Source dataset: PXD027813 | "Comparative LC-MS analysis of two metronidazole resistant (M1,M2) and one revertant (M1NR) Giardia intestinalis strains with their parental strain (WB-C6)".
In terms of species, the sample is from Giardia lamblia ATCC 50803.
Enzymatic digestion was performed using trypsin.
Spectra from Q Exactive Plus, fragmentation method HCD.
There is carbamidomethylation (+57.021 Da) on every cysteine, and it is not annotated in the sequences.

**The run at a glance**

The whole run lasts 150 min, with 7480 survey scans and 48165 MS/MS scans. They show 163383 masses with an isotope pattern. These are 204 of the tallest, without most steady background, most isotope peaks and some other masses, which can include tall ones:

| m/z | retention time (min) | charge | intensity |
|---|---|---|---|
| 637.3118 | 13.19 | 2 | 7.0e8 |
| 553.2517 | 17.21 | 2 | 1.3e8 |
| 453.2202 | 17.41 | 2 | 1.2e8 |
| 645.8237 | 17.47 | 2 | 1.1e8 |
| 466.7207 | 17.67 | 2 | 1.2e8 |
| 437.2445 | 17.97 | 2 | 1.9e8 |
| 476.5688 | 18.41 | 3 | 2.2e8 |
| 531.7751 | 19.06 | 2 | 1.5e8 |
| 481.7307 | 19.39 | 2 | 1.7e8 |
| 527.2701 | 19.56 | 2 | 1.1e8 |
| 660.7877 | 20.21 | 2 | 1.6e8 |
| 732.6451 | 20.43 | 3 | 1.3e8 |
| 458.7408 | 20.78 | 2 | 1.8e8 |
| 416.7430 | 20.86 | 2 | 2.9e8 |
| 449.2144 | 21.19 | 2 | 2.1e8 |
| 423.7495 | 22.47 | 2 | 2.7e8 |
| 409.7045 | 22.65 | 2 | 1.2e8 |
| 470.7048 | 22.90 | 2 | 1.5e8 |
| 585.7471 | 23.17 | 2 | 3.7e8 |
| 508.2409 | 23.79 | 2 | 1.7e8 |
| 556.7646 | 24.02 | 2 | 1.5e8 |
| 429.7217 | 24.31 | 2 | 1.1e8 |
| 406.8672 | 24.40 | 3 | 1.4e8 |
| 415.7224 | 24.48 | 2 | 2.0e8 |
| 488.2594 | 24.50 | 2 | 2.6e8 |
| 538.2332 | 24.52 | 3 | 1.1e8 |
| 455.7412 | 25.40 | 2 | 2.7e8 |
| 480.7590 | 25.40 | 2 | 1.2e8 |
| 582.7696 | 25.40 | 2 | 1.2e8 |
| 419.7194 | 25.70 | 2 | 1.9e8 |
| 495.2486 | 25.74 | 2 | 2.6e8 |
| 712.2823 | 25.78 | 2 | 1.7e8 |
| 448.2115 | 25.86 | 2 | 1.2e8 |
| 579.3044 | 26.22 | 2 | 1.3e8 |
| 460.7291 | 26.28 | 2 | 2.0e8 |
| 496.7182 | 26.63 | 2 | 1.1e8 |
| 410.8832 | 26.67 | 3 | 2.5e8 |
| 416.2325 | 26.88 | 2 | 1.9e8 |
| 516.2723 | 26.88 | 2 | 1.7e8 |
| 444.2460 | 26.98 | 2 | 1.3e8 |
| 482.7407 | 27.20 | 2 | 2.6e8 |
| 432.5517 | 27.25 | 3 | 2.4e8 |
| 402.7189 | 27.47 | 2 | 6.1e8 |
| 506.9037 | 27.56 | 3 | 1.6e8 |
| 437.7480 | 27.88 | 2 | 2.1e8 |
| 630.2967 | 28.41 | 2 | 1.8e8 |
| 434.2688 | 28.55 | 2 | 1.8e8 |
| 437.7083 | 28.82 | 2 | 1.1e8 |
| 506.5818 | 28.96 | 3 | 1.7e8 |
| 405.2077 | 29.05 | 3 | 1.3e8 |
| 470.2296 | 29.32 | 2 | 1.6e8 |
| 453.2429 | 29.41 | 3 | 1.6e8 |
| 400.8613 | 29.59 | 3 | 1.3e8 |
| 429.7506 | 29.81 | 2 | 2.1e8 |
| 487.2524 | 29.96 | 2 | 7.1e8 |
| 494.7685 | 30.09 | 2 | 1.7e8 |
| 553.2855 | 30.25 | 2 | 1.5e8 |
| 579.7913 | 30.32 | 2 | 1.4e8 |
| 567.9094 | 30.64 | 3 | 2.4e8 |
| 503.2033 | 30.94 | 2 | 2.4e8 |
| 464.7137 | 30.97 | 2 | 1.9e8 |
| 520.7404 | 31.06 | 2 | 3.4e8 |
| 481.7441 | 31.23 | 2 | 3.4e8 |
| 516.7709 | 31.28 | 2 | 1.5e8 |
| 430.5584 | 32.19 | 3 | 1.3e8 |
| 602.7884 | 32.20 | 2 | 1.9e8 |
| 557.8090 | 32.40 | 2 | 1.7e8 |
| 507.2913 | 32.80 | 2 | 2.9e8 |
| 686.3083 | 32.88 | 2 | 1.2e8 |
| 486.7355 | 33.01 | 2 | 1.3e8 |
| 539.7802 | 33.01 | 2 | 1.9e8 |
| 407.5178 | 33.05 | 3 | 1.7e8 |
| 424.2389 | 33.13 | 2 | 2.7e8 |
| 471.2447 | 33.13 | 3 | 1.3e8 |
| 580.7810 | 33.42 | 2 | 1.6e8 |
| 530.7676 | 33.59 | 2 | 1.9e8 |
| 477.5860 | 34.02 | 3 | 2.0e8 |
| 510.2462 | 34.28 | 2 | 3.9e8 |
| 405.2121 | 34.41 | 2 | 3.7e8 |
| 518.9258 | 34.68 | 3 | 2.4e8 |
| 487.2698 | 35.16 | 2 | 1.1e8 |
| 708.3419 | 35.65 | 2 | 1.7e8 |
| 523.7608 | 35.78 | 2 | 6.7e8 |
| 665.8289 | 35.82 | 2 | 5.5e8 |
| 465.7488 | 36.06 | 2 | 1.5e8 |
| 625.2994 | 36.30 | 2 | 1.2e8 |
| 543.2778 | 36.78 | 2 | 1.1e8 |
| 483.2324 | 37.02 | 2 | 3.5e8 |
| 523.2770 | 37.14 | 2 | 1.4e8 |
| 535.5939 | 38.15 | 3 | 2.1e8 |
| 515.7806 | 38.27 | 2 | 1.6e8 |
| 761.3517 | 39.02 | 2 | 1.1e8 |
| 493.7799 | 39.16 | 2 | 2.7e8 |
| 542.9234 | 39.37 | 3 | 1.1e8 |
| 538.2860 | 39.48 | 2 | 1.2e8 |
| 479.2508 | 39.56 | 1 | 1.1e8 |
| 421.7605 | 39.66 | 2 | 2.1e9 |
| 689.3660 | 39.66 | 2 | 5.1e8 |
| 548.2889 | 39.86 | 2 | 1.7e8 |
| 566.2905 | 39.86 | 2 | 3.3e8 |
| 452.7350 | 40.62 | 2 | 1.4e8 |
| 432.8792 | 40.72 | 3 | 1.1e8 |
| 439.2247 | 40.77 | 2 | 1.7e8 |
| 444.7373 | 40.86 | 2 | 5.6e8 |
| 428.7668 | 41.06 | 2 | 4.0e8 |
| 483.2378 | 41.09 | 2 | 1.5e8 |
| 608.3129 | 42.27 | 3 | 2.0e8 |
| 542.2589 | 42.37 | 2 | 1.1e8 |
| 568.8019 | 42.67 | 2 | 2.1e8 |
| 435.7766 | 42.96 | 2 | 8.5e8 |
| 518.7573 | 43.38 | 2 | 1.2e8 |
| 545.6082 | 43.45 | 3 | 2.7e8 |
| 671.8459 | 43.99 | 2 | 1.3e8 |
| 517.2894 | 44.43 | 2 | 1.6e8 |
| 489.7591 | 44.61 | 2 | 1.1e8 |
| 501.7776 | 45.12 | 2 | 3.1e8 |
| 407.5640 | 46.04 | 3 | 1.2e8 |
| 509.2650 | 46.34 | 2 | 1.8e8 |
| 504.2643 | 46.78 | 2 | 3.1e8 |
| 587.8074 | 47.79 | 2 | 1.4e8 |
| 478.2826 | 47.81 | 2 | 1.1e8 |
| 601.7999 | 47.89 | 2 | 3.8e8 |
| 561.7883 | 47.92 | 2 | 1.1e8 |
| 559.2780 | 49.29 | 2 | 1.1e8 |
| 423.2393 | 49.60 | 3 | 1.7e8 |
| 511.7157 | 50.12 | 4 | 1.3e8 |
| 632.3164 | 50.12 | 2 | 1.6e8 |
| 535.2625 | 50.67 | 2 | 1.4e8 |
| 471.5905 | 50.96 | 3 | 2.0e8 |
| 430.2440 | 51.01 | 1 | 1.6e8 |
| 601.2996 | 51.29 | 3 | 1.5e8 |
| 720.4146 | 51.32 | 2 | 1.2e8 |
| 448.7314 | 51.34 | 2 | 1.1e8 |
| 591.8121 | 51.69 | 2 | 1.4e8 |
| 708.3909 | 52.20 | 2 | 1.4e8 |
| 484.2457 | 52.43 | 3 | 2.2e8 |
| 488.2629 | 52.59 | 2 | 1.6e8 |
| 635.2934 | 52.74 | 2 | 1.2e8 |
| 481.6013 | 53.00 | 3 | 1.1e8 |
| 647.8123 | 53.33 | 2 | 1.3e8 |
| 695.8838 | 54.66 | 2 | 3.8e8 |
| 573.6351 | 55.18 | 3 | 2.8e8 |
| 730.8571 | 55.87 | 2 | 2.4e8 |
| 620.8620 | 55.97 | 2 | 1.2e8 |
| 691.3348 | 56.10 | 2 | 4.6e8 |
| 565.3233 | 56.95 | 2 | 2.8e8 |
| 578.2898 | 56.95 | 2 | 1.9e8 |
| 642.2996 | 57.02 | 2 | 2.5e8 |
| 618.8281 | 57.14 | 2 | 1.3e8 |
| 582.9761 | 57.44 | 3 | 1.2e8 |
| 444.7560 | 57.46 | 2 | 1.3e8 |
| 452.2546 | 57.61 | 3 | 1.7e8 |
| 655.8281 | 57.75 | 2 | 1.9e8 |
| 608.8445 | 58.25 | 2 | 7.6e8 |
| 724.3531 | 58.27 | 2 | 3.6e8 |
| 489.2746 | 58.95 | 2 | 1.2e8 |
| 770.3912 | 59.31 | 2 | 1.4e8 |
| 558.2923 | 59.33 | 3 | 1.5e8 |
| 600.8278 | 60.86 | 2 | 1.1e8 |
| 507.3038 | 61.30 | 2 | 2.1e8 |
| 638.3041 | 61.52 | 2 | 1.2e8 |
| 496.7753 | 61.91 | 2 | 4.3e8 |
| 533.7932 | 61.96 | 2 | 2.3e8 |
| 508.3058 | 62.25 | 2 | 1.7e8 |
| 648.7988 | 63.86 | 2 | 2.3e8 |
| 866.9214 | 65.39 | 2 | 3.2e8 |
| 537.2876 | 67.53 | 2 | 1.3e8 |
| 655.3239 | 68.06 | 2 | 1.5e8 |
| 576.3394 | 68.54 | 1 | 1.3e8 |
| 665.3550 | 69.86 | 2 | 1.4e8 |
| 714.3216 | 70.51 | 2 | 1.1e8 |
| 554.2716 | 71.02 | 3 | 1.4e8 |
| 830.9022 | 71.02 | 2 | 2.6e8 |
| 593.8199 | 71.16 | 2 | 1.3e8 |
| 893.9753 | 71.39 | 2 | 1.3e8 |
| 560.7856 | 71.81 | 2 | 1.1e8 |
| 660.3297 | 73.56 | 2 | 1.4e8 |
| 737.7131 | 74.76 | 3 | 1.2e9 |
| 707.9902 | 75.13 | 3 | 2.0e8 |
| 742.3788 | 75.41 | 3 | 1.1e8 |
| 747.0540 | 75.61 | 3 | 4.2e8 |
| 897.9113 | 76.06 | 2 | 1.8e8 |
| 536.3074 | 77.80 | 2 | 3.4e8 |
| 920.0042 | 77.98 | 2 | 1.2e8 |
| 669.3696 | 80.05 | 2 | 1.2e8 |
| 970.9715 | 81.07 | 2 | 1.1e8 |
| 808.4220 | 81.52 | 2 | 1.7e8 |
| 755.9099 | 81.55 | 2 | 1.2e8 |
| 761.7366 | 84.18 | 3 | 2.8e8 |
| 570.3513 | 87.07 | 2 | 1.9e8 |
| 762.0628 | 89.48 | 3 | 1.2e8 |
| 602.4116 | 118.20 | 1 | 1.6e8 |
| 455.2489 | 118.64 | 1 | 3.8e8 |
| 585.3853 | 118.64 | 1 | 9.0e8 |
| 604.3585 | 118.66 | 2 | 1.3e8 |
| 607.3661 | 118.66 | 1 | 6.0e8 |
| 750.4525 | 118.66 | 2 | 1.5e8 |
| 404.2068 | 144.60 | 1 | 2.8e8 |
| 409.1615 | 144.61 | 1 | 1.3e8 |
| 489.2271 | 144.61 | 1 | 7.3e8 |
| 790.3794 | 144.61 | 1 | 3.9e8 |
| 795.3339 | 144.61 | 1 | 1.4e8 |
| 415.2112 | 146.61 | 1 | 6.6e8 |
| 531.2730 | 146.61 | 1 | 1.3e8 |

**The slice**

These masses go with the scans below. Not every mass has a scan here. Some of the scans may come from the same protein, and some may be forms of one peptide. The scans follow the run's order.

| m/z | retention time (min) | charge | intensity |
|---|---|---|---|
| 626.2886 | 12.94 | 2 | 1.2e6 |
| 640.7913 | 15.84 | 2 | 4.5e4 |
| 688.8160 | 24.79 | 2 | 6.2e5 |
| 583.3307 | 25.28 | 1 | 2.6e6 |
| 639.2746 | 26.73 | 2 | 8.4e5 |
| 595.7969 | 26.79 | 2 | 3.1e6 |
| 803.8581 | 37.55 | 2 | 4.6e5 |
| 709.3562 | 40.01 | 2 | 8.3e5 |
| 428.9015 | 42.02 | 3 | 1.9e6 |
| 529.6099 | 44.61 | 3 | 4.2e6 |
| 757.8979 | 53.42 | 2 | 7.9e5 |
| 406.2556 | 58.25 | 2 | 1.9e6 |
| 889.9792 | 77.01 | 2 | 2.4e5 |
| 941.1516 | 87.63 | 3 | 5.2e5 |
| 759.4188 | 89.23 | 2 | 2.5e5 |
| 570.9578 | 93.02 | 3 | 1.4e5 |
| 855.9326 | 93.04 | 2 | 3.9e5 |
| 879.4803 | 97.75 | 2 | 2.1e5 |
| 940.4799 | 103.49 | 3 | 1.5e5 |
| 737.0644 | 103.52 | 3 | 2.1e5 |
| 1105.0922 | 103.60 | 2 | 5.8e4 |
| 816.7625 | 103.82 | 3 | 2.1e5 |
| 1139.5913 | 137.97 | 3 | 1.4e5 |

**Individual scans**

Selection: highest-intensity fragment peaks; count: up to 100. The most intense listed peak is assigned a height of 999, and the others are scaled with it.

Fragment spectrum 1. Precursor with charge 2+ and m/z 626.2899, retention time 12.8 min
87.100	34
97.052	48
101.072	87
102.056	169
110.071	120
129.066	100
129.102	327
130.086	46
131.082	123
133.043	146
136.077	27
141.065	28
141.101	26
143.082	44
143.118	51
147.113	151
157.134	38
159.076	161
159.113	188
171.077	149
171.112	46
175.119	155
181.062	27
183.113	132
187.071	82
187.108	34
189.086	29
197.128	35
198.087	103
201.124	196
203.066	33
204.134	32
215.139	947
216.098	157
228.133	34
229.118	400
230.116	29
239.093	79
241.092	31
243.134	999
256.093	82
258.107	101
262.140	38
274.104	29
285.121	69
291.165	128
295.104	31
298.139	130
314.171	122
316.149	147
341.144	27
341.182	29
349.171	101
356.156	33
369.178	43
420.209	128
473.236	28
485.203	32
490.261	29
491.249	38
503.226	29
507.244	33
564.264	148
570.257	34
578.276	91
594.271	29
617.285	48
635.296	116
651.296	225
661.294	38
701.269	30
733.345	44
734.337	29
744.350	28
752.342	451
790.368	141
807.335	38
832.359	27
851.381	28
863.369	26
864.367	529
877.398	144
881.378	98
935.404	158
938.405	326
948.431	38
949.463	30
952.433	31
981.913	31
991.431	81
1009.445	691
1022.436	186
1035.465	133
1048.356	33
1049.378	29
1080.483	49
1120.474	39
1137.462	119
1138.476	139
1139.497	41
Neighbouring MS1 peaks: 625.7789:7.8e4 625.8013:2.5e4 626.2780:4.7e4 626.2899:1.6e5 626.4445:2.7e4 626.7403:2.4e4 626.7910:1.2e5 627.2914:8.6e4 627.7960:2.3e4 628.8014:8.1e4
Candidate peptides:
1) LEAGETSGSESGK, 99%
Source protein: IAD-1alpha dynein heavy chain (GL50803_00100906, A8BUK9)
Interpreted peaks: 243.134 b2+, 215.139 a2+, 1009.445 y11+, 864.367 y9-NH3+, 752.342 y8+, 129.102 y1-H2O+, 938.405 y10+, 651.296 y7+, 102.056 immonium E, 159.076 int(GE-CO), 147.113 y1+, 171.077 int(TS-H2O), 564.264 y6+, 1138.476 y12+, 291.165 y3+, 420.209 y4+, 314.171 b3+, 258.107 int(EAG), 129.066 int(AG), 881.378 y9+, 101.072 int(AG-CO), 187.071 int(GE), 256.093 int(GSE-H2O), 991.431 y11-H2O+, 617.285 prec-H2O++, 130.086 y1-NH3+, 1120.474 y12-H2O+, 187.108 y2-NH3+, 507.244 y5+, 204.134 y2+, 734.337 y8-H2O+, 189.086 int(TS), 274.104 int(GSE), 832.359 b9+, 863.369 y9-H2O+

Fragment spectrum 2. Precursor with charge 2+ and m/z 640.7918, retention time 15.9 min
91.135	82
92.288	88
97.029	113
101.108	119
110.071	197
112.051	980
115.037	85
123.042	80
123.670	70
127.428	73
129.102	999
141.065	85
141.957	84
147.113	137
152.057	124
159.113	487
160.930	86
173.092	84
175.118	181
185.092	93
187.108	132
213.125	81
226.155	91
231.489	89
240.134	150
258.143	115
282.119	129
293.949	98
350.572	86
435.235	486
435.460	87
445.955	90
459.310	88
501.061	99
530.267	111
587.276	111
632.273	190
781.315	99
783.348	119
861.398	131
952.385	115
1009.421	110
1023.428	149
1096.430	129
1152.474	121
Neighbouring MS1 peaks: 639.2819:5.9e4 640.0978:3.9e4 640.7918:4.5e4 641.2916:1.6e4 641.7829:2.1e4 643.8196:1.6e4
Candidate peptides:
1) KEASAEDDPYR, 90%
Source protein: IAD-1alpha dynein heavy chain (GL50803_00100906, A8BUK9)
Interpreted peaks: 435.235 y3+, 632.273 prec-NH3++, 175.118 y1+, 240.134 b2-H2O+, 1023.428 y9+, 1152.474 y10+, 101.108 a1+, 952.385 y8+, 258.143 b2+

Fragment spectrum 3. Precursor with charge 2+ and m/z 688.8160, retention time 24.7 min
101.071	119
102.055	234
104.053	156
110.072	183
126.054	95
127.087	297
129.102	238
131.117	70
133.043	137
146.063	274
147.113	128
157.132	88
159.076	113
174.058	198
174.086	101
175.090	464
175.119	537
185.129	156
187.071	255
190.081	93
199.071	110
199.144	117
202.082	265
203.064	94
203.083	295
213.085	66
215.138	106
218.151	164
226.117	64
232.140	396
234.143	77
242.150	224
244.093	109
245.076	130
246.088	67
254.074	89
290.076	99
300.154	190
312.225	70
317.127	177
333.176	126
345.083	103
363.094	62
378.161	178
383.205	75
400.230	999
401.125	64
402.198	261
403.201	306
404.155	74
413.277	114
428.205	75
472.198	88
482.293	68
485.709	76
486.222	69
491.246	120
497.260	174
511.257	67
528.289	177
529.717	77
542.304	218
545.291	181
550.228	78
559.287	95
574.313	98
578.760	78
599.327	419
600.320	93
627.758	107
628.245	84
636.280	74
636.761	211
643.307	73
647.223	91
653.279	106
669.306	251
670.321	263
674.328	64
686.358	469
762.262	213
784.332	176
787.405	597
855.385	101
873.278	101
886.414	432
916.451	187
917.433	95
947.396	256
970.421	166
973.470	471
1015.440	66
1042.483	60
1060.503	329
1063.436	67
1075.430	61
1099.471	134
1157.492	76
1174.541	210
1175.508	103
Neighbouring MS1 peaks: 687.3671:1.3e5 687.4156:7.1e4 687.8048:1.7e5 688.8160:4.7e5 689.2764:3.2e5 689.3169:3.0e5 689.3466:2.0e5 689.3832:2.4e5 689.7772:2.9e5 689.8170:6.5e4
Candidate peptides:
1) AMNSGETSGPNVGR, 99%
Source protein: IAD-1alpha dynein heavy chain (GL50803_00100906, A8BUK9)
Interpreted peaks: 787.405 y8+, 175.119 y1+, 973.470 y10+, 686.358 y7+, 175.090 a2+, 599.327 y6+, 232.140 y2+, 1060.503 y11+, 203.083 b2+, 102.055 immonium E, 542.304 y5+, 1174.541 y12+, 916.451 y9+, 317.127 b3+, 104.053 immonium M, 1042.483 y11-H2O+

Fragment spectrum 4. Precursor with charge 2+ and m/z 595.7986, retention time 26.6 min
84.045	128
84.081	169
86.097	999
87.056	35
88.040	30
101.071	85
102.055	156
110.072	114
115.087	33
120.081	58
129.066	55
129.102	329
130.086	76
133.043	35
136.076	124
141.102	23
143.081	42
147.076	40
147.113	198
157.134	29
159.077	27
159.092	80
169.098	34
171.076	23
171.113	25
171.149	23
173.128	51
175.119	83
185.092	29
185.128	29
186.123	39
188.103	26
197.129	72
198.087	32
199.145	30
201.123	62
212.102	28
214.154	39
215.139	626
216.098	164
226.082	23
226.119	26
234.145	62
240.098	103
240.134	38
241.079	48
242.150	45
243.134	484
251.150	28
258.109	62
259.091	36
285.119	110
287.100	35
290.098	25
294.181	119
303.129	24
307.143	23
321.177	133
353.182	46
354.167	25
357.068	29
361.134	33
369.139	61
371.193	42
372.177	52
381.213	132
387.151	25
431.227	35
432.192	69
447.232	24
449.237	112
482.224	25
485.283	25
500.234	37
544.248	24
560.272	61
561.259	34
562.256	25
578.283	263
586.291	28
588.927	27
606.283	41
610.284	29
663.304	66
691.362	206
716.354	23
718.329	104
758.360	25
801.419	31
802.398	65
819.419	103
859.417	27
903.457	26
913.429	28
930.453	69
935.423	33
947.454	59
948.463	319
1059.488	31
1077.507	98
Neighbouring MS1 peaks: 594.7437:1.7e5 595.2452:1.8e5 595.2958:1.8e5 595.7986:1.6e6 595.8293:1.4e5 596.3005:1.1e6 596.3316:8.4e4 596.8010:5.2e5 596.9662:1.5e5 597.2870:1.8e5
Candidate peptides:
1) LEEQLEQSSK, 99%
Source protein: IAD-1alpha dynein heavy chain (GL50803_00100906, A8BUK9)
Interpreted peaks: 86.097 immonium L/I, 215.139 a2+, 243.134 b2+, 129.102 y1-H2O+, 948.463 y8+, 578.283 y5+, 691.362 y6+, 147.113 y1+, 84.081 immonium K-NH3, 216.098 int(QS), 102.055 immonium E, 321.177 y3+, 84.045 immonium E-H2O, 449.237 y4+, 285.119 int(QSS-H2O), 240.098 int(EQ-H2O), 819.419 y7+, 1077.507 y9+, 101.071 immonium Q, 130.086 y1-NH3+, 930.453 y8-H2O+, 802.398 y7-NH3+, 258.109 int(EQ), 234.145 y2+, 560.272 y5-H2O+, 369.139 int(EEQ-H2O), 372.177 b3+, 353.182 int(EQL-H2O), 242.150 int(QL), 371.193 int(EQL), 214.154 int(QL-CO), 500.234 b4+, 259.091 int(EE), 431.227 y4-H2O+, 198.087 int(QS-H2O), 1059.488 y9-H2O+, 188.103 int(QS-CO), 482.224 b4-H2O+, 387.151 int(EEQ), 354.167 b3-H2O+, 303.129 int(QSS)
Apparently also in the isolation window: IEGNITDTNGR/2 at m/z 595.29, with 175.119 y1+, 447.232 y4+, 562.256 y5+, 663.304 y6+, 947.454 y9+

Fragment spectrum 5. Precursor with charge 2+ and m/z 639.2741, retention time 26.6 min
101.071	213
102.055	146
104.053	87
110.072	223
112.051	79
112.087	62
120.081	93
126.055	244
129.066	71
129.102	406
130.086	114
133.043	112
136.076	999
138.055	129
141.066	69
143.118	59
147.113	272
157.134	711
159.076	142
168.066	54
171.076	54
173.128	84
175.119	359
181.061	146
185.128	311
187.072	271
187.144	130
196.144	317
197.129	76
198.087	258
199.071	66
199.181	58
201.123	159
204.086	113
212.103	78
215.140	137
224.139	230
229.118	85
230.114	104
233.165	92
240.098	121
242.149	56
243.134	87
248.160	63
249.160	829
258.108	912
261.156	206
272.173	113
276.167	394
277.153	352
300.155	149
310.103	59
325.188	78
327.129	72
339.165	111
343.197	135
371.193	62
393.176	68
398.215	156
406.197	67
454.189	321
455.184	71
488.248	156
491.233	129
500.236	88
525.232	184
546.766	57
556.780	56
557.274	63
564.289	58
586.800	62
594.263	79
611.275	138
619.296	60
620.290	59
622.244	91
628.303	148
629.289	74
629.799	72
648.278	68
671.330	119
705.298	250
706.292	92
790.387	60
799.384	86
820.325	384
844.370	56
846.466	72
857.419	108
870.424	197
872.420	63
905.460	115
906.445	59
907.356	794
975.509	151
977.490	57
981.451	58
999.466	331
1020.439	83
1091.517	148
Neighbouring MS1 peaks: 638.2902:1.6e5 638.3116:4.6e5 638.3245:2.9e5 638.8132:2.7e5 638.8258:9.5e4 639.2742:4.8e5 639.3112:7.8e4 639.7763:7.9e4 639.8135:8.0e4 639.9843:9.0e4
Candidate peptides:
1) ADALSN[Deamidated]GCPDTR, 99%
Source protein: IAD-1alpha dynein heavy chain (GL50803_00100906, A8BUK9)
Interpreted peaks: 258.108 b3+, 907.356 y8+, 276.167 y2+, 820.325 y7+, 175.119 y1+, 187.072 b2+, 705.298 y6+, 488.248 y4+, 300.155 int(DAL), 159.076 a2+, 343.197 a4+, 240.098 b3-H2O+, 133.043 immonium C(cam), 230.114 a3+, 1020.439 y9+, 648.278 y5+, 112.087 immonium R-NH3, 371.193 b4+

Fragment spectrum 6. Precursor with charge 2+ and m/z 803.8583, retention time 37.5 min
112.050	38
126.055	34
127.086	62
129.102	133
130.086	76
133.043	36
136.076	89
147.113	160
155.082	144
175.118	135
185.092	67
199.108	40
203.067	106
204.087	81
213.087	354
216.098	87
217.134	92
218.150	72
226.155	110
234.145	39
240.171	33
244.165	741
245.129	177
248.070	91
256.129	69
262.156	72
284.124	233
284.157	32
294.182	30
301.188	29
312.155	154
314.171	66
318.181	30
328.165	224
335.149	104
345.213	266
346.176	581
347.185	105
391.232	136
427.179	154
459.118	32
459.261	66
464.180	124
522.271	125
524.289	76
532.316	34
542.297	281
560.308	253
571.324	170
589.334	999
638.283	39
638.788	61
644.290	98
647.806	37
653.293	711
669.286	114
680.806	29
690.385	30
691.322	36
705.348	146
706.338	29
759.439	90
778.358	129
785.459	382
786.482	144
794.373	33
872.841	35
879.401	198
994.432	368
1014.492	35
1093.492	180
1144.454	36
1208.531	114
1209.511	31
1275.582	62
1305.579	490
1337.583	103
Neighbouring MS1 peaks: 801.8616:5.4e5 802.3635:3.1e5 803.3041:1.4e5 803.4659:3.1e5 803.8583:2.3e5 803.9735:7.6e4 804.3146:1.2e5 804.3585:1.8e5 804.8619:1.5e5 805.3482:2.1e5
Candidate peptides:
1) DSVPDVDTSSQEEAK, 99%
Source protein: IAD-1alpha dynein heavy chain (GL50803_00100906, A8BUK9)
Interpreted peaks: 653.293 y12++, 1305.579 y12+, 994.432 y9+, 284.124 b3-H2O+, 879.401 y8+, 1093.492 y10+, 147.113 y1+, 427.179 int(PDVD), 312.155 int(VPD), 129.102 y1-H2O+, 778.358 y7+, 1208.531 y11+, 203.067 b2+, 644.290 y12-H2O++, 130.086 y1-NH3+, 218.150 y2+, 691.322 y6+

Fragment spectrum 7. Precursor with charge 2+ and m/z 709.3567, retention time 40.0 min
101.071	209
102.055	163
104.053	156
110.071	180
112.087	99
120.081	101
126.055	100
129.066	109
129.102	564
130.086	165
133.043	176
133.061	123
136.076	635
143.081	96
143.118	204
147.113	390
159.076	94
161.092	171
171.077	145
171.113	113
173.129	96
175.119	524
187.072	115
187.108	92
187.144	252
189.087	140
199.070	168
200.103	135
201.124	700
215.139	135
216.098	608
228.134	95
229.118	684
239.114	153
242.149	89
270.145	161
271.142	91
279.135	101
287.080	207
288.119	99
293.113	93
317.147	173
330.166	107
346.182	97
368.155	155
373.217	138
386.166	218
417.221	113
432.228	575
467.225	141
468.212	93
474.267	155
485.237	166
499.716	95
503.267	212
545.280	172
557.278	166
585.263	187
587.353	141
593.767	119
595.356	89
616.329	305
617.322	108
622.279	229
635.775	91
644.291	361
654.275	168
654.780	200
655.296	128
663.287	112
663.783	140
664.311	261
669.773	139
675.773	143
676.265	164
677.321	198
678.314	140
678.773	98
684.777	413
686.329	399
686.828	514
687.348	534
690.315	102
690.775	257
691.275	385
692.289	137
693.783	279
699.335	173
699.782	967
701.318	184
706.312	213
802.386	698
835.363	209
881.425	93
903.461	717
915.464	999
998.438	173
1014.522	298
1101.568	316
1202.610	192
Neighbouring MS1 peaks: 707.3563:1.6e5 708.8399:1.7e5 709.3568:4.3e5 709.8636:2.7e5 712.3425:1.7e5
Candidate peptides:
1) TNTSVLDAAQANGR, 99%
Source protein: IAD-1alpha dynein heavy chain (GL50803_00100906, A8BUK9)
Interpreted peaks: 915.464 y9+, 802.386 b8+, 216.098 b2+, 687.348 y7+, 175.119 y1+, 1101.568 y11+, 616.329 b6+, 1014.522 y10+, 386.166 b4-H2O+, 101.071 immonium Q, 1202.610 y12+, 317.147 b3+, 545.280 y5+, 199.070 b2-NH3+, 485.237 b5-H2O+, 417.221 y4+, 112.087 immonium R-NH3, 346.182 y3+, 271.142 int(AAQ)

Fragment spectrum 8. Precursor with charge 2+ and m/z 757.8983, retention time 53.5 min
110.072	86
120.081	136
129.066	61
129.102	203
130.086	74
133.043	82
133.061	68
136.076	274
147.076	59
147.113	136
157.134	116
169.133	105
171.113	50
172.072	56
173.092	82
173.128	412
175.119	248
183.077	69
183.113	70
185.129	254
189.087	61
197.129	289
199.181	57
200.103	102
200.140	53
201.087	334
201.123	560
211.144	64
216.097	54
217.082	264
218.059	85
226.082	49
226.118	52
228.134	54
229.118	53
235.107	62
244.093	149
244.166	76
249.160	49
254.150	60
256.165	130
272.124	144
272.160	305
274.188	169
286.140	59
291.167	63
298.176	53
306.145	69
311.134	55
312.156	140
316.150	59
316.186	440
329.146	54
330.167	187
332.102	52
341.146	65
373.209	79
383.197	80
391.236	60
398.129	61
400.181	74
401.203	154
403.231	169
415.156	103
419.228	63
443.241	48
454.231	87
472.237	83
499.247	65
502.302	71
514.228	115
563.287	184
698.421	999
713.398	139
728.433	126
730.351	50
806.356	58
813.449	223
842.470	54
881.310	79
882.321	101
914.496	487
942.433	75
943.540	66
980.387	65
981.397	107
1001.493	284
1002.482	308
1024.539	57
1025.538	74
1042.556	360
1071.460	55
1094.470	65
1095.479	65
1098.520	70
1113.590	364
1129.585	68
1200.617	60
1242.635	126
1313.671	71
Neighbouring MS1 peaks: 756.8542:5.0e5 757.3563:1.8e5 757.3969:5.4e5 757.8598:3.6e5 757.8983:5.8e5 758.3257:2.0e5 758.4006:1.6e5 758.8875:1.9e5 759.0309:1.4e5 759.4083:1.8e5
Candidate peptides:
1) SLAEAQTDPVVEVR picked at isotope +1, 99%
Source protein: IAD-1alpha dynein heavy chain (GL50803_00100906, A8BUK9)
Interpreted peaks: 698.421 y6+, 201.123 b2+, 914.496 y8+, 173.128 a2+, 1113.590 y10+, 1042.556 y9+, 272.160 b3+, 175.119 y1+, 813.449 y7+, 403.231 y3+, 274.188 y2+, 401.203 b4+, 272.124 int(AEA), 312.156 int(DPV), 1242.635 y11+, 454.231 b5-H2O+, 472.237 b5+, 383.197 b4-H2O+, 373.209 a4+, 244.166 a3+, 400.181 int(AEAQ), 1025.538 y9-H2O+ 13C, 502.302 y4+, 1313.671 y12+, 183.113 b2-H2O+, 254.150 b3-H2O+, 1024.539 y9-H2O+, 311.134 int(EAQ-H2O), 329.146 int(EAQ)

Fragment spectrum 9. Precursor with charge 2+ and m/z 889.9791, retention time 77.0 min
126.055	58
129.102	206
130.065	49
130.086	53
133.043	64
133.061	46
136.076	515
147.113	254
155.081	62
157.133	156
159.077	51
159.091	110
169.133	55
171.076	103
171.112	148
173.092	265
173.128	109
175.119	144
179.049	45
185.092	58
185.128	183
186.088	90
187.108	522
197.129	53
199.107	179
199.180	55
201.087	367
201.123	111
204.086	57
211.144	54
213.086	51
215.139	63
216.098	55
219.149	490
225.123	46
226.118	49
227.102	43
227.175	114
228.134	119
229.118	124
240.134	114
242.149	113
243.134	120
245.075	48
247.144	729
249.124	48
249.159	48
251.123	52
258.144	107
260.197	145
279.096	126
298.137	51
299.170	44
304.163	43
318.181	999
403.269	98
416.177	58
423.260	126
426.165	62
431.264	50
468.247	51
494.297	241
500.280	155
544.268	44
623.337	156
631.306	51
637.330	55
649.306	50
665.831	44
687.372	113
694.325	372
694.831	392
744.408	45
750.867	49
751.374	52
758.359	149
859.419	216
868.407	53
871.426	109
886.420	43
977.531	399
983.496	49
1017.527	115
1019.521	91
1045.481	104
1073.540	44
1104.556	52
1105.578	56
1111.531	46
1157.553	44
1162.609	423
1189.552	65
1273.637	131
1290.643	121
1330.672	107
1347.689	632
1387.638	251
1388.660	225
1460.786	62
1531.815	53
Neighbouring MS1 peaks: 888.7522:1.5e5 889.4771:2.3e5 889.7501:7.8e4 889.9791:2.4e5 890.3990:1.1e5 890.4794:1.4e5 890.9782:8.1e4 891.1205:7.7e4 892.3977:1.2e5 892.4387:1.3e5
Candidate peptides:
1) FVALGQGQSPVAEAYLK picked at isotope +1, 99%
Source protein: IAD-1alpha dynein heavy chain (GL50803_00100906, A8BUK9)
Interpreted peaks: 318.181 b3+, 247.144 b2+, 1347.689 y13+, 136.076 immonium Y, 219.149 a2+, 1162.609 y11+, 977.531 y9+, 201.087 int(AE), 173.092 int(AE-CO), 147.113 y1+, 494.297 y4+, 129.102 y1-H2O+, 185.128 int(AL), 157.133 int(AL-CO), 623.337 y5+, 171.112 int(VA), 260.197 y2+, 1273.637 y12-NH3+, 423.260 y3+, 242.149 int(ALG), 871.426 b9-NH3+, 1330.672 y13-NH3+, 403.269 a4+, 186.088 int(GQ), 1460.786 y14+, 185.092 int(SP), 1105.578 y10+, 169.133 int(PV-CO), 637.330 y12-NH3++, 216.098 int(QS), 1531.815 y15+, 130.086 y1-NH3+, 197.129 int(PV), 468.247 int(PVAEA), 631.306 int(PVAEAY), 431.264 b4+, 665.831 y13-NH3++, 299.170 int(LGQ)

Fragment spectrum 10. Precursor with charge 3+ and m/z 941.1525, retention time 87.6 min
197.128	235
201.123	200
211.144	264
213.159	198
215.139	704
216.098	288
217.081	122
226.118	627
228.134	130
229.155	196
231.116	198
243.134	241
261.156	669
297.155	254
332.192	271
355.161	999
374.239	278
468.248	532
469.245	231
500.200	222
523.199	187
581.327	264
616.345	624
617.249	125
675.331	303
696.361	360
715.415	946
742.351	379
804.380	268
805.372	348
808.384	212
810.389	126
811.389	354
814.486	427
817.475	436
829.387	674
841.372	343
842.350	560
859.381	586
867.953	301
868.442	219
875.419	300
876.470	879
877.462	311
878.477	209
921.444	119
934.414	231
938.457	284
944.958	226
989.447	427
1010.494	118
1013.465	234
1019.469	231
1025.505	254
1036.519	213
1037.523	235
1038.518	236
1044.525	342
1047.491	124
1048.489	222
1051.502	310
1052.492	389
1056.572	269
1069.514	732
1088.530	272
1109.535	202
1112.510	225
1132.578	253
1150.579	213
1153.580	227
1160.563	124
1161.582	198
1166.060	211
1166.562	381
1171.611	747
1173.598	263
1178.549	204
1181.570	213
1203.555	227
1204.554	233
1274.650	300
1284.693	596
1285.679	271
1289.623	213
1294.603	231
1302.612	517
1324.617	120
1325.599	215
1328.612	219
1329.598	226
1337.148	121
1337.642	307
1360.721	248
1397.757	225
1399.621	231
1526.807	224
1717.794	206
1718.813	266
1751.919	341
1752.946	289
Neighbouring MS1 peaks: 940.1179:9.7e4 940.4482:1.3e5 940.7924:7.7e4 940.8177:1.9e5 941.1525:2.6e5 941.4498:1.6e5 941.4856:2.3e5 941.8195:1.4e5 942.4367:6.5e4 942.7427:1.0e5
Candidate peptides:
1) LESENTGQPIPQELIDNQVVNQINK picked at isotope +1, 99%
Source protein: IAD-1alpha dynein heavy chain (GL50803_00100906, A8BUK9)
Interpreted peaks: 355.161 int(PQE), 715.415 y6+, 876.470 y15++, 1171.611 y10+, 1069.514 b10+, 215.139 a2+, 261.156 y2+, 616.345 y5+, 1284.693 y11+, 859.381 b8+, 842.350 b8-NH3+, 468.248 int(IPQE), 814.486 y7+, 1052.492 b10-NH3+, 1166.562 b11+, 841.372 b8-H2O+, 1751.919 y15+, 1051.502 b10-H2O+, 867.953 y15-NH3++, 374.239 y3+, 1056.572 y9+, 581.327 int(PQELI), 243.134 b2+, 1294.603 b12+, 1153.580 y10-H2O+, 1397.757 y12+, 1526.807 y13+

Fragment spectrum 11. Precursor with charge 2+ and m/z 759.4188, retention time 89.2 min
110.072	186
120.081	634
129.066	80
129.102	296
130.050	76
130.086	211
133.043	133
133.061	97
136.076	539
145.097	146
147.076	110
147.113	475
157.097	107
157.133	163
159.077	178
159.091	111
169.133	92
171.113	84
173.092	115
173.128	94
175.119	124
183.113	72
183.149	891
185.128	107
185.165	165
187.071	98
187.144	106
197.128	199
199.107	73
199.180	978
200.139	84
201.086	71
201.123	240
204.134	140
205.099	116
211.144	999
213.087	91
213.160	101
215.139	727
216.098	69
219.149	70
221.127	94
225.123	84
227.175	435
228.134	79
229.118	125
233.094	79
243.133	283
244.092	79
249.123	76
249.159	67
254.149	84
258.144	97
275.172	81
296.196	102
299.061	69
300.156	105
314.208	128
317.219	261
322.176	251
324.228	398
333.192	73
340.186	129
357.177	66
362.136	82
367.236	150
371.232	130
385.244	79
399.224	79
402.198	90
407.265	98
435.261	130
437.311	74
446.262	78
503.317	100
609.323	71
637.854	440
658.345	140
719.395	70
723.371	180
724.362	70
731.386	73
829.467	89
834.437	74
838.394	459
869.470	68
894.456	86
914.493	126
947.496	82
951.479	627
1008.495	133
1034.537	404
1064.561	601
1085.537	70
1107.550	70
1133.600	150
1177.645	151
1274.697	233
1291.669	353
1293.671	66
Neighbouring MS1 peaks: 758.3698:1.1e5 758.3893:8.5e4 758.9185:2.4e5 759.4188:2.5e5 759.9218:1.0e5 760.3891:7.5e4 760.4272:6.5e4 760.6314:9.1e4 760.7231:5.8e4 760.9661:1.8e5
Candidate peptides:
1) ELPLLLDNYEAVK picked at isotope +1, 99%
Source protein: IAD-1alpha dynein heavy chain (GL50803_00100906, A8BUK9)
Interpreted peaks: 215.139 a2+, 951.479 y8+, 1064.561 y9+, 136.076 immonium Y, 147.113 y1+, 838.394 y7+, 637.854 y11++, 324.228 int(LPL), 129.102 y1-H2O+, 243.133 b2+, 317.219 y3+, 322.176 b3-H2O+, 1274.697 y11+, 130.086 y1-NH3+, 723.371 y6+, 1177.645 y10+, 435.261 b4-H2O+, 340.186 b3+, 300.156 int(EAV), 225.123 b2-H2O+, 446.262 y4+, 437.311 int(LPLL), 609.323 y5+

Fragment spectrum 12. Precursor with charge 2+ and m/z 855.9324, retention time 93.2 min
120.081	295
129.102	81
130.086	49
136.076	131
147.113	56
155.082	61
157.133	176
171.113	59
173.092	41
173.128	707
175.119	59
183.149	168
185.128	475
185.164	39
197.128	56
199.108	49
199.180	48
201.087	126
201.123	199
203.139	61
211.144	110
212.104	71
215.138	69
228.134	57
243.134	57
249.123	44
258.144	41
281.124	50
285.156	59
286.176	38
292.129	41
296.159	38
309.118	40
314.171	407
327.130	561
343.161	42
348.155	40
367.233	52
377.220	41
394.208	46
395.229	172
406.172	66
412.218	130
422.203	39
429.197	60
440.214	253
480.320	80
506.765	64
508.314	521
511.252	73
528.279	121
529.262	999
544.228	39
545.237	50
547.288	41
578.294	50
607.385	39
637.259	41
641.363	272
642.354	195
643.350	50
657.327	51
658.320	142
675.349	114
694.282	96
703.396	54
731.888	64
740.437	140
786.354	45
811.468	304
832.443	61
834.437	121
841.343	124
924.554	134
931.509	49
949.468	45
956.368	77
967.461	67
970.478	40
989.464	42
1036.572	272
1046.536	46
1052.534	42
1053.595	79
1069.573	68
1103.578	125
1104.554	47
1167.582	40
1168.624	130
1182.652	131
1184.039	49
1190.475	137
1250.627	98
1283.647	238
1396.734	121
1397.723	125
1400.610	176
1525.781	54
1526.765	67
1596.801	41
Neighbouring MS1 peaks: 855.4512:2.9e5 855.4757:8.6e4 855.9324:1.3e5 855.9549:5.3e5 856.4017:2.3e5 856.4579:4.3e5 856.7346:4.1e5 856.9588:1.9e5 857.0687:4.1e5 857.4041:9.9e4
Candidate peptides:
1) IAEFFGDVEGIESVAK, 99%
Source protein: IAD-1alpha dynein heavy chain (GL50803_00100906, A8BUK9)
Interpreted peaks: 185.128 b2+, 314.171 b3+, 120.081 immonium F, 201.123 y2-NH3+, 157.133 a2+, 1250.627 y12+, 129.102 y1-H2O+, 832.443 y8+, 147.113 y1+, 703.396 y7+, 130.086 y1-NH3+, 931.509 y9+, 1046.536 y10+, 286.176 a3+, 296.159 b3-H2O+

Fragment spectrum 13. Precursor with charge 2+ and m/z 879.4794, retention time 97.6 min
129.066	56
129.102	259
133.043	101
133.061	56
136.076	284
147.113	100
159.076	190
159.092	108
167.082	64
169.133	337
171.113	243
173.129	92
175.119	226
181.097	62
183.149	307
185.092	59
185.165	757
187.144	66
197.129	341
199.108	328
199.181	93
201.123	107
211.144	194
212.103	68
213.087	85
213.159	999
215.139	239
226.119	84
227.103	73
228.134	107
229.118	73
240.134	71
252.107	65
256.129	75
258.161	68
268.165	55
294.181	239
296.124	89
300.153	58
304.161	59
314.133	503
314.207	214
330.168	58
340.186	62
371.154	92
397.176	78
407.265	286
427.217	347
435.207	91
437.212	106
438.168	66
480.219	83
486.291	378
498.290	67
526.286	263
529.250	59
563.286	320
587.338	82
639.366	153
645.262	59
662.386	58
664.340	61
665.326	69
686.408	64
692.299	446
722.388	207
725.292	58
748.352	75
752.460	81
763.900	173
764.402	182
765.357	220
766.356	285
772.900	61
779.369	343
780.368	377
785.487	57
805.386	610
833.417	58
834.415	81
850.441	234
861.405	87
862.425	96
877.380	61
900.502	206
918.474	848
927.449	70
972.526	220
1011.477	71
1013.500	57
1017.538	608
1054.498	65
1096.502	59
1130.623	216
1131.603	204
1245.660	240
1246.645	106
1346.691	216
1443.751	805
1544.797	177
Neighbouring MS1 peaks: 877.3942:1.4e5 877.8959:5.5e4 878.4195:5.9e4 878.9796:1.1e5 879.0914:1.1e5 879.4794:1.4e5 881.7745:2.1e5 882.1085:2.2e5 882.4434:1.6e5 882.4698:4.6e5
Candidate peptides:
1) VLTPTDIVLLQEMER picked at isotope +1, 99%
Source protein: IAD-1alpha dynein heavy chain (GL50803_00100906, A8BUK9)
Interpreted peaks: 213.159 b2+, 918.474 y7+, 1443.751 y12+, 185.165 a2+, 805.386 y6+, 1017.538 y8+, 314.133 int(PTD), 692.299 y5+, 427.217 int(PTDI), 526.286 int(PTDIV), 1245.660 y10+, 175.119 y1+, 1346.691 y11+, 1130.623 y9+, 314.207 b3+, 722.388 y12++, 764.402 y13-H2O++ 13C, 1544.797 y13+, 763.900 y13-H2O++, 435.207 y3+, 296.124 int(PTD-H2O), 772.900 y13++, 304.161 y2+, 330.168 int(TDI), 300.153 int(TPT)

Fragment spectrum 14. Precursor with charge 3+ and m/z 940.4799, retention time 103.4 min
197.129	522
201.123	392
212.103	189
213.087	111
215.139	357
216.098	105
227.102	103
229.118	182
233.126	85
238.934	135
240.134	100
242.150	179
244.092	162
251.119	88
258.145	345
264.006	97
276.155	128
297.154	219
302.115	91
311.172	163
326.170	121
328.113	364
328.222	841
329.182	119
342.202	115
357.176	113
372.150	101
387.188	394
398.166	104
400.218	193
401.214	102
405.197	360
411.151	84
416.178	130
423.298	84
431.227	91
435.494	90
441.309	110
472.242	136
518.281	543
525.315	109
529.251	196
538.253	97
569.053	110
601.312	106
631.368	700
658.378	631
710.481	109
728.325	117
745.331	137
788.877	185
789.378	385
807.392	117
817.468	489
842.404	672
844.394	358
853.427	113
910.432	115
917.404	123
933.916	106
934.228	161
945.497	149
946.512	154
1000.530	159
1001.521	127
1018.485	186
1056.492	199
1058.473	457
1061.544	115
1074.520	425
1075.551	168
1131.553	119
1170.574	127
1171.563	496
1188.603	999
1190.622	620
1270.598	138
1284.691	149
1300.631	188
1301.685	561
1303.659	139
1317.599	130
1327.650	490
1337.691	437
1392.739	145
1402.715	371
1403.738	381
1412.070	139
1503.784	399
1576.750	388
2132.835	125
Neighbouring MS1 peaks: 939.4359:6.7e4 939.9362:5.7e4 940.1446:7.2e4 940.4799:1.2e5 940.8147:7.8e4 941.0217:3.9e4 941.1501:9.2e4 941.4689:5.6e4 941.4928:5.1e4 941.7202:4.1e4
Candidate peptides:
1) LSQAESEVTELQTTLNEQSVILEEK picked at isotope +1, 98%
Source protein: IAD-1alpha dynein heavy chain (GL50803_00100906, A8BUK9)
Interpreted peaks: 1188.603 y10+, 631.368 y5+, 1301.685 y11+, 518.281 y4+, 1171.563 y10-NH3+, 817.468 y7+, 1503.784 y13+, 387.188 y3-H2O+, 201.123 b2+, 1402.715 y12+, 405.197 y3+, 844.394 b8+, 258.145 y2-H2O+, 1056.492 b10-H2O+, 529.251 b5+, 400.218 b4+, 1300.631 y23-H2O++, 311.172 b3-H2O+, 1284.691 y11-NH3+, 745.331 b7+, 472.242 int(TELQ), 416.178 int(SQAE), 276.155 y2+, 1170.574 b11-NH3+, 329.182 b3+, 357.176 int(LNE), 372.150 int(NEQ)

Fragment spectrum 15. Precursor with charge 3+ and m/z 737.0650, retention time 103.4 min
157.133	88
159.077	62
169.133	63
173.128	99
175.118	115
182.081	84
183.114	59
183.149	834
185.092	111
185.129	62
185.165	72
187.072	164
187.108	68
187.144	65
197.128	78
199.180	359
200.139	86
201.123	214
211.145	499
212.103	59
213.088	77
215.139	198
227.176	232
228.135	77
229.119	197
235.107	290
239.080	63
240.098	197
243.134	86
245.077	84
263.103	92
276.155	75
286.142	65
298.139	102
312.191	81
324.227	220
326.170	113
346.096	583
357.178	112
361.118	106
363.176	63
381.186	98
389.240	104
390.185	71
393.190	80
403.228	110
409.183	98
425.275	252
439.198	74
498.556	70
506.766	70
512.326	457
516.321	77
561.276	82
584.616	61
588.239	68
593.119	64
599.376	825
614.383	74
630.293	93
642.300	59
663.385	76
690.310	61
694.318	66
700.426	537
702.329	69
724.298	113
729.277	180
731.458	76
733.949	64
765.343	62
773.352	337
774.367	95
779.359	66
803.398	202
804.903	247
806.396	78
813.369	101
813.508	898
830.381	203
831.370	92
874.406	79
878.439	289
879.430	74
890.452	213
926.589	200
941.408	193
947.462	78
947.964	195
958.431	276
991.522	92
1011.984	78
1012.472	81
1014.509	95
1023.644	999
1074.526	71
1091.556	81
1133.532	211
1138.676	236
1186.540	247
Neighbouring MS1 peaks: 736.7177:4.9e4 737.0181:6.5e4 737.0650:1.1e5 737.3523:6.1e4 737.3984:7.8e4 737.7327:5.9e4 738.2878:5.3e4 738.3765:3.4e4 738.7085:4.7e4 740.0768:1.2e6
Candidate peptides:
1) LLENCAEQLDPILTPILEK, 99%
Source protein: IAD-1alpha dynein heavy chain (GL50803_00100906, A8BUK9)
Interpreted peaks: 1023.644 y9+, 813.508 y7+, 599.376 y5+, 700.426 y6+, 512.326 y9++, 199.180 a2+, 958.431 b8+, 425.275 int(PILT), 1186.540 b10+, 1138.676 y10+, 227.176 b2+, 324.227 int(PIL), 926.589 y8+, 941.408 b8-NH3+, 326.170 int(LDP), 357.178 int(LEN), 361.118 int(CAE), 389.240 y3+, 630.293 b5+, 312.191 int(LTP), 276.155 y2+

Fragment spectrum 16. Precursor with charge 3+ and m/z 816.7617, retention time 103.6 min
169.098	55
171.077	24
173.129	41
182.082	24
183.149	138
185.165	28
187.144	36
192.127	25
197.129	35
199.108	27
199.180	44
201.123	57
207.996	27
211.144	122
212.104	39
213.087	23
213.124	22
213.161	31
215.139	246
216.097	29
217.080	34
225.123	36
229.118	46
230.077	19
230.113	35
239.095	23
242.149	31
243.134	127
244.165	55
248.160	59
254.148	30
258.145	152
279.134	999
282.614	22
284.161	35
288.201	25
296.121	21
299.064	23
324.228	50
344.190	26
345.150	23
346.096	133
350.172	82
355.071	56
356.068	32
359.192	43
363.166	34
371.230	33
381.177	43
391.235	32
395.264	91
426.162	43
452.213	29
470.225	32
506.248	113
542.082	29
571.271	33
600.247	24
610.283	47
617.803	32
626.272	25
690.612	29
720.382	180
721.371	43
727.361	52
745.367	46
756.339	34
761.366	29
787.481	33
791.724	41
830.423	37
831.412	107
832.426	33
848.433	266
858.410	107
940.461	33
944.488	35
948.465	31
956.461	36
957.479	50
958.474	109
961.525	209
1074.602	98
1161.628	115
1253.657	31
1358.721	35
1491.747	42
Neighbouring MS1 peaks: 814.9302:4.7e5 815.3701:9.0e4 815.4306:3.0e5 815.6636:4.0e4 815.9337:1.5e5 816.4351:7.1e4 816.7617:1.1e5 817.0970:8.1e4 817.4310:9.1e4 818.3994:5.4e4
Candidate peptides:
1) ELSSATGVIVDNTSLIQTLEETK, 90%
Source protein: IAD-1alpha dynein heavy chain (GL50803_00100906, A8BUK9)
Interpreted peaks: 848.433 y7+, 215.139 a2+, 961.525 y8+, 720.382 y6+, 258.145 int(TGV), 243.134 b2+, 1161.628 y10+, 506.248 y4+, 831.412 y7-NH3+, 1074.602 y9+, 248.160 y2+, 727.361 b8-H2O+, 745.367 b8+, 359.192 y3-H2O+, 1491.747 y13+, 212.104 int(ATG-H2O), 830.423 y7-H2O+, 225.123 b2-H2O+, 944.488 y8-NH3+, 1358.721 y12-H2O+, 230.113 int(ATG), 371.230 int(TGVI), 571.271 b6-H2O+, 470.225 b5-H2O+

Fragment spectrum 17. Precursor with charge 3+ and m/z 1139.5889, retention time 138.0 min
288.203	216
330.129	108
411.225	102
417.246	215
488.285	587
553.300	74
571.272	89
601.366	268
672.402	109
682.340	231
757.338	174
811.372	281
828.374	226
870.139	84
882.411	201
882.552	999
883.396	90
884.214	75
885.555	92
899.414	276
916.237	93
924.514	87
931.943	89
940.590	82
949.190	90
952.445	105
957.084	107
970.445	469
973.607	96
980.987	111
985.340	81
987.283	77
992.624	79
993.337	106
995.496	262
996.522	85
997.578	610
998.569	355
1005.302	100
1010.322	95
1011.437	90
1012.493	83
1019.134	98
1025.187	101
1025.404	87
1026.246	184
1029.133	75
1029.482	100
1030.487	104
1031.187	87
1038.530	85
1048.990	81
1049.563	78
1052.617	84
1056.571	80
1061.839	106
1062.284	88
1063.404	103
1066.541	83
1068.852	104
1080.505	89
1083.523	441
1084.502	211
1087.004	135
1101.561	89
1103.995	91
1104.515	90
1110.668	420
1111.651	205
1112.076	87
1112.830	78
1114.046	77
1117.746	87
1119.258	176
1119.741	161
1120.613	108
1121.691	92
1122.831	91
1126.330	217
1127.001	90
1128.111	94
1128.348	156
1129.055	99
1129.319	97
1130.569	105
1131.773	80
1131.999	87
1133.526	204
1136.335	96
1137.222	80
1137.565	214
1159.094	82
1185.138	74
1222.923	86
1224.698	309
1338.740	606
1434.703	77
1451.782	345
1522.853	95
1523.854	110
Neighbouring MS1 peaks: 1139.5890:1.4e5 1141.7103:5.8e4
Candidate peptides:
1) GEAEEQLAAAIPALEAAEEALNNLDPLAIAEIR picked at isotope +1, 99%
Source protein: IAD-1alpha dynein heavy chain (GL50803_00100906, A8BUK9)
Interpreted peaks: 882.552 y8+, 997.578 y9+, 1338.740 y12+, 488.285 y4+, 970.445 b10+, 1083.523 b11+, 1110.668 y10+, 1224.698 y11+, 899.414 b9+, 601.366 y5+, 828.374 b8+, 288.203 y2+, 417.246 y3+, 757.338 b7+, 1523.854 y14+ 13C, 672.402 y6+, 330.129 int(EAE), 952.445 b10-H2O+, 411.225 int(PALE), 1522.853 y14+, 553.300 int(PALEAA)

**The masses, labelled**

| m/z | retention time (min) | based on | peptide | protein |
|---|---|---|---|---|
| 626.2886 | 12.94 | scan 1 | LEAGETSGSESGK | IAD-1alpha dynein heavy chain (A8BUK9) |
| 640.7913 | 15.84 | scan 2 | KEASAEDDPYR | IAD-1alpha dynein heavy chain (A8BUK9) |
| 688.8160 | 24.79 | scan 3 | AMNSGETSGPNVGR | IAD-1alpha dynein heavy chain (A8BUK9) |
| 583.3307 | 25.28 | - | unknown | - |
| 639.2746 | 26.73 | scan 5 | ADALSN[Deamidated]GCPDTR | IAD-1alpha dynein heavy chain (A8BUK9) |
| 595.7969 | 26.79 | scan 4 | LEEQLEQSSK | IAD-1alpha dynein heavy chain (A8BUK9) |
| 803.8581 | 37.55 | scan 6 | DSVPDVDTSSQEEAK | IAD-1alpha dynein heavy chain (A8BUK9) |
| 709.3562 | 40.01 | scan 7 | TNTSVLDAAQANGR | IAD-1alpha dynein heavy chain (A8BUK9) |
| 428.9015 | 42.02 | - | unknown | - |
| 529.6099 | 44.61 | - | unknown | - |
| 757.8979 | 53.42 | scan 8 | SLAEAQTDPVVEVR picked at isotope +1 | IAD-1alpha dynein heavy chain (A8BUK9) |
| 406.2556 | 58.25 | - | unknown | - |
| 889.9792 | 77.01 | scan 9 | FVALGQGQSPVAEAYLK picked at isotope +1 | IAD-1alpha dynein heavy chain (A8BUK9) |
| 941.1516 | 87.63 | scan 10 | LESENTGQPIPQELIDNQVVNQINK picked at isotope +1 | IAD-1alpha dynein heavy chain (A8BUK9) |
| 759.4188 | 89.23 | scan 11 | ELPLLLDNYEAVK picked at isotope +1 | IAD-1alpha dynein heavy chain (A8BUK9) |
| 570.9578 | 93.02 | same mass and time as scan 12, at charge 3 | IAEFFGDVEGIESVAK | IAD-1alpha dynein heavy chain (A8BUK9) |
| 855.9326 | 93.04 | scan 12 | IAEFFGDVEGIESVAK | IAD-1alpha dynein heavy chain (A8BUK9) |
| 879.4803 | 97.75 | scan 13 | VLTPTDIVLLQEMER picked at isotope +1 | IAD-1alpha dynein heavy chain (A8BUK9) |
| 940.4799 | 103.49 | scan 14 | LSQAESEVTELQTTLNEQSVILEEK picked at isotope +1 | IAD-1alpha dynein heavy chain (A8BUK9) |
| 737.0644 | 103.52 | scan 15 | LLENCAEQLDPILTPILEK | IAD-1alpha dynein heavy chain (A8BUK9) |
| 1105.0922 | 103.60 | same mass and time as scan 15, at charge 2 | LLENCAEQLDPILTPILEK | IAD-1alpha dynein heavy chain (A8BUK9) |
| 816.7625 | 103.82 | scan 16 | ELSSATGVIVDNTSLIQTLEETK | IAD-1alpha dynein heavy chain (A8BUK9) |
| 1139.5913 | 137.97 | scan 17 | GEAEEQLAAAIPALEAAEEALNNLDPLAIAEIR picked at isotope +1 | IAD-1alpha dynein heavy chain (A8BUK9) |

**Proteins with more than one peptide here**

- Scans 1, 2, 3, 4, 5, 6, 7, 8, 9, 10, 11, 12, 13, 14, 15, 16 and 17: 17 peptides of IAD-1alpha dynein heavy chain (GL50803_00100906, A8BUK9). These scans cover residues 2140-2153, 2538-2551, 2702-2714, 2969-2983, 3497-3512, 3522-3534, 3612-3622, 3775-3786, 3959-3983, 4027-4059, 4170-4179, 4409-4427, 4528-4550, 4615-4628, 4880-4896, 4946-4970 and 5306-5320 of its 5550 residues.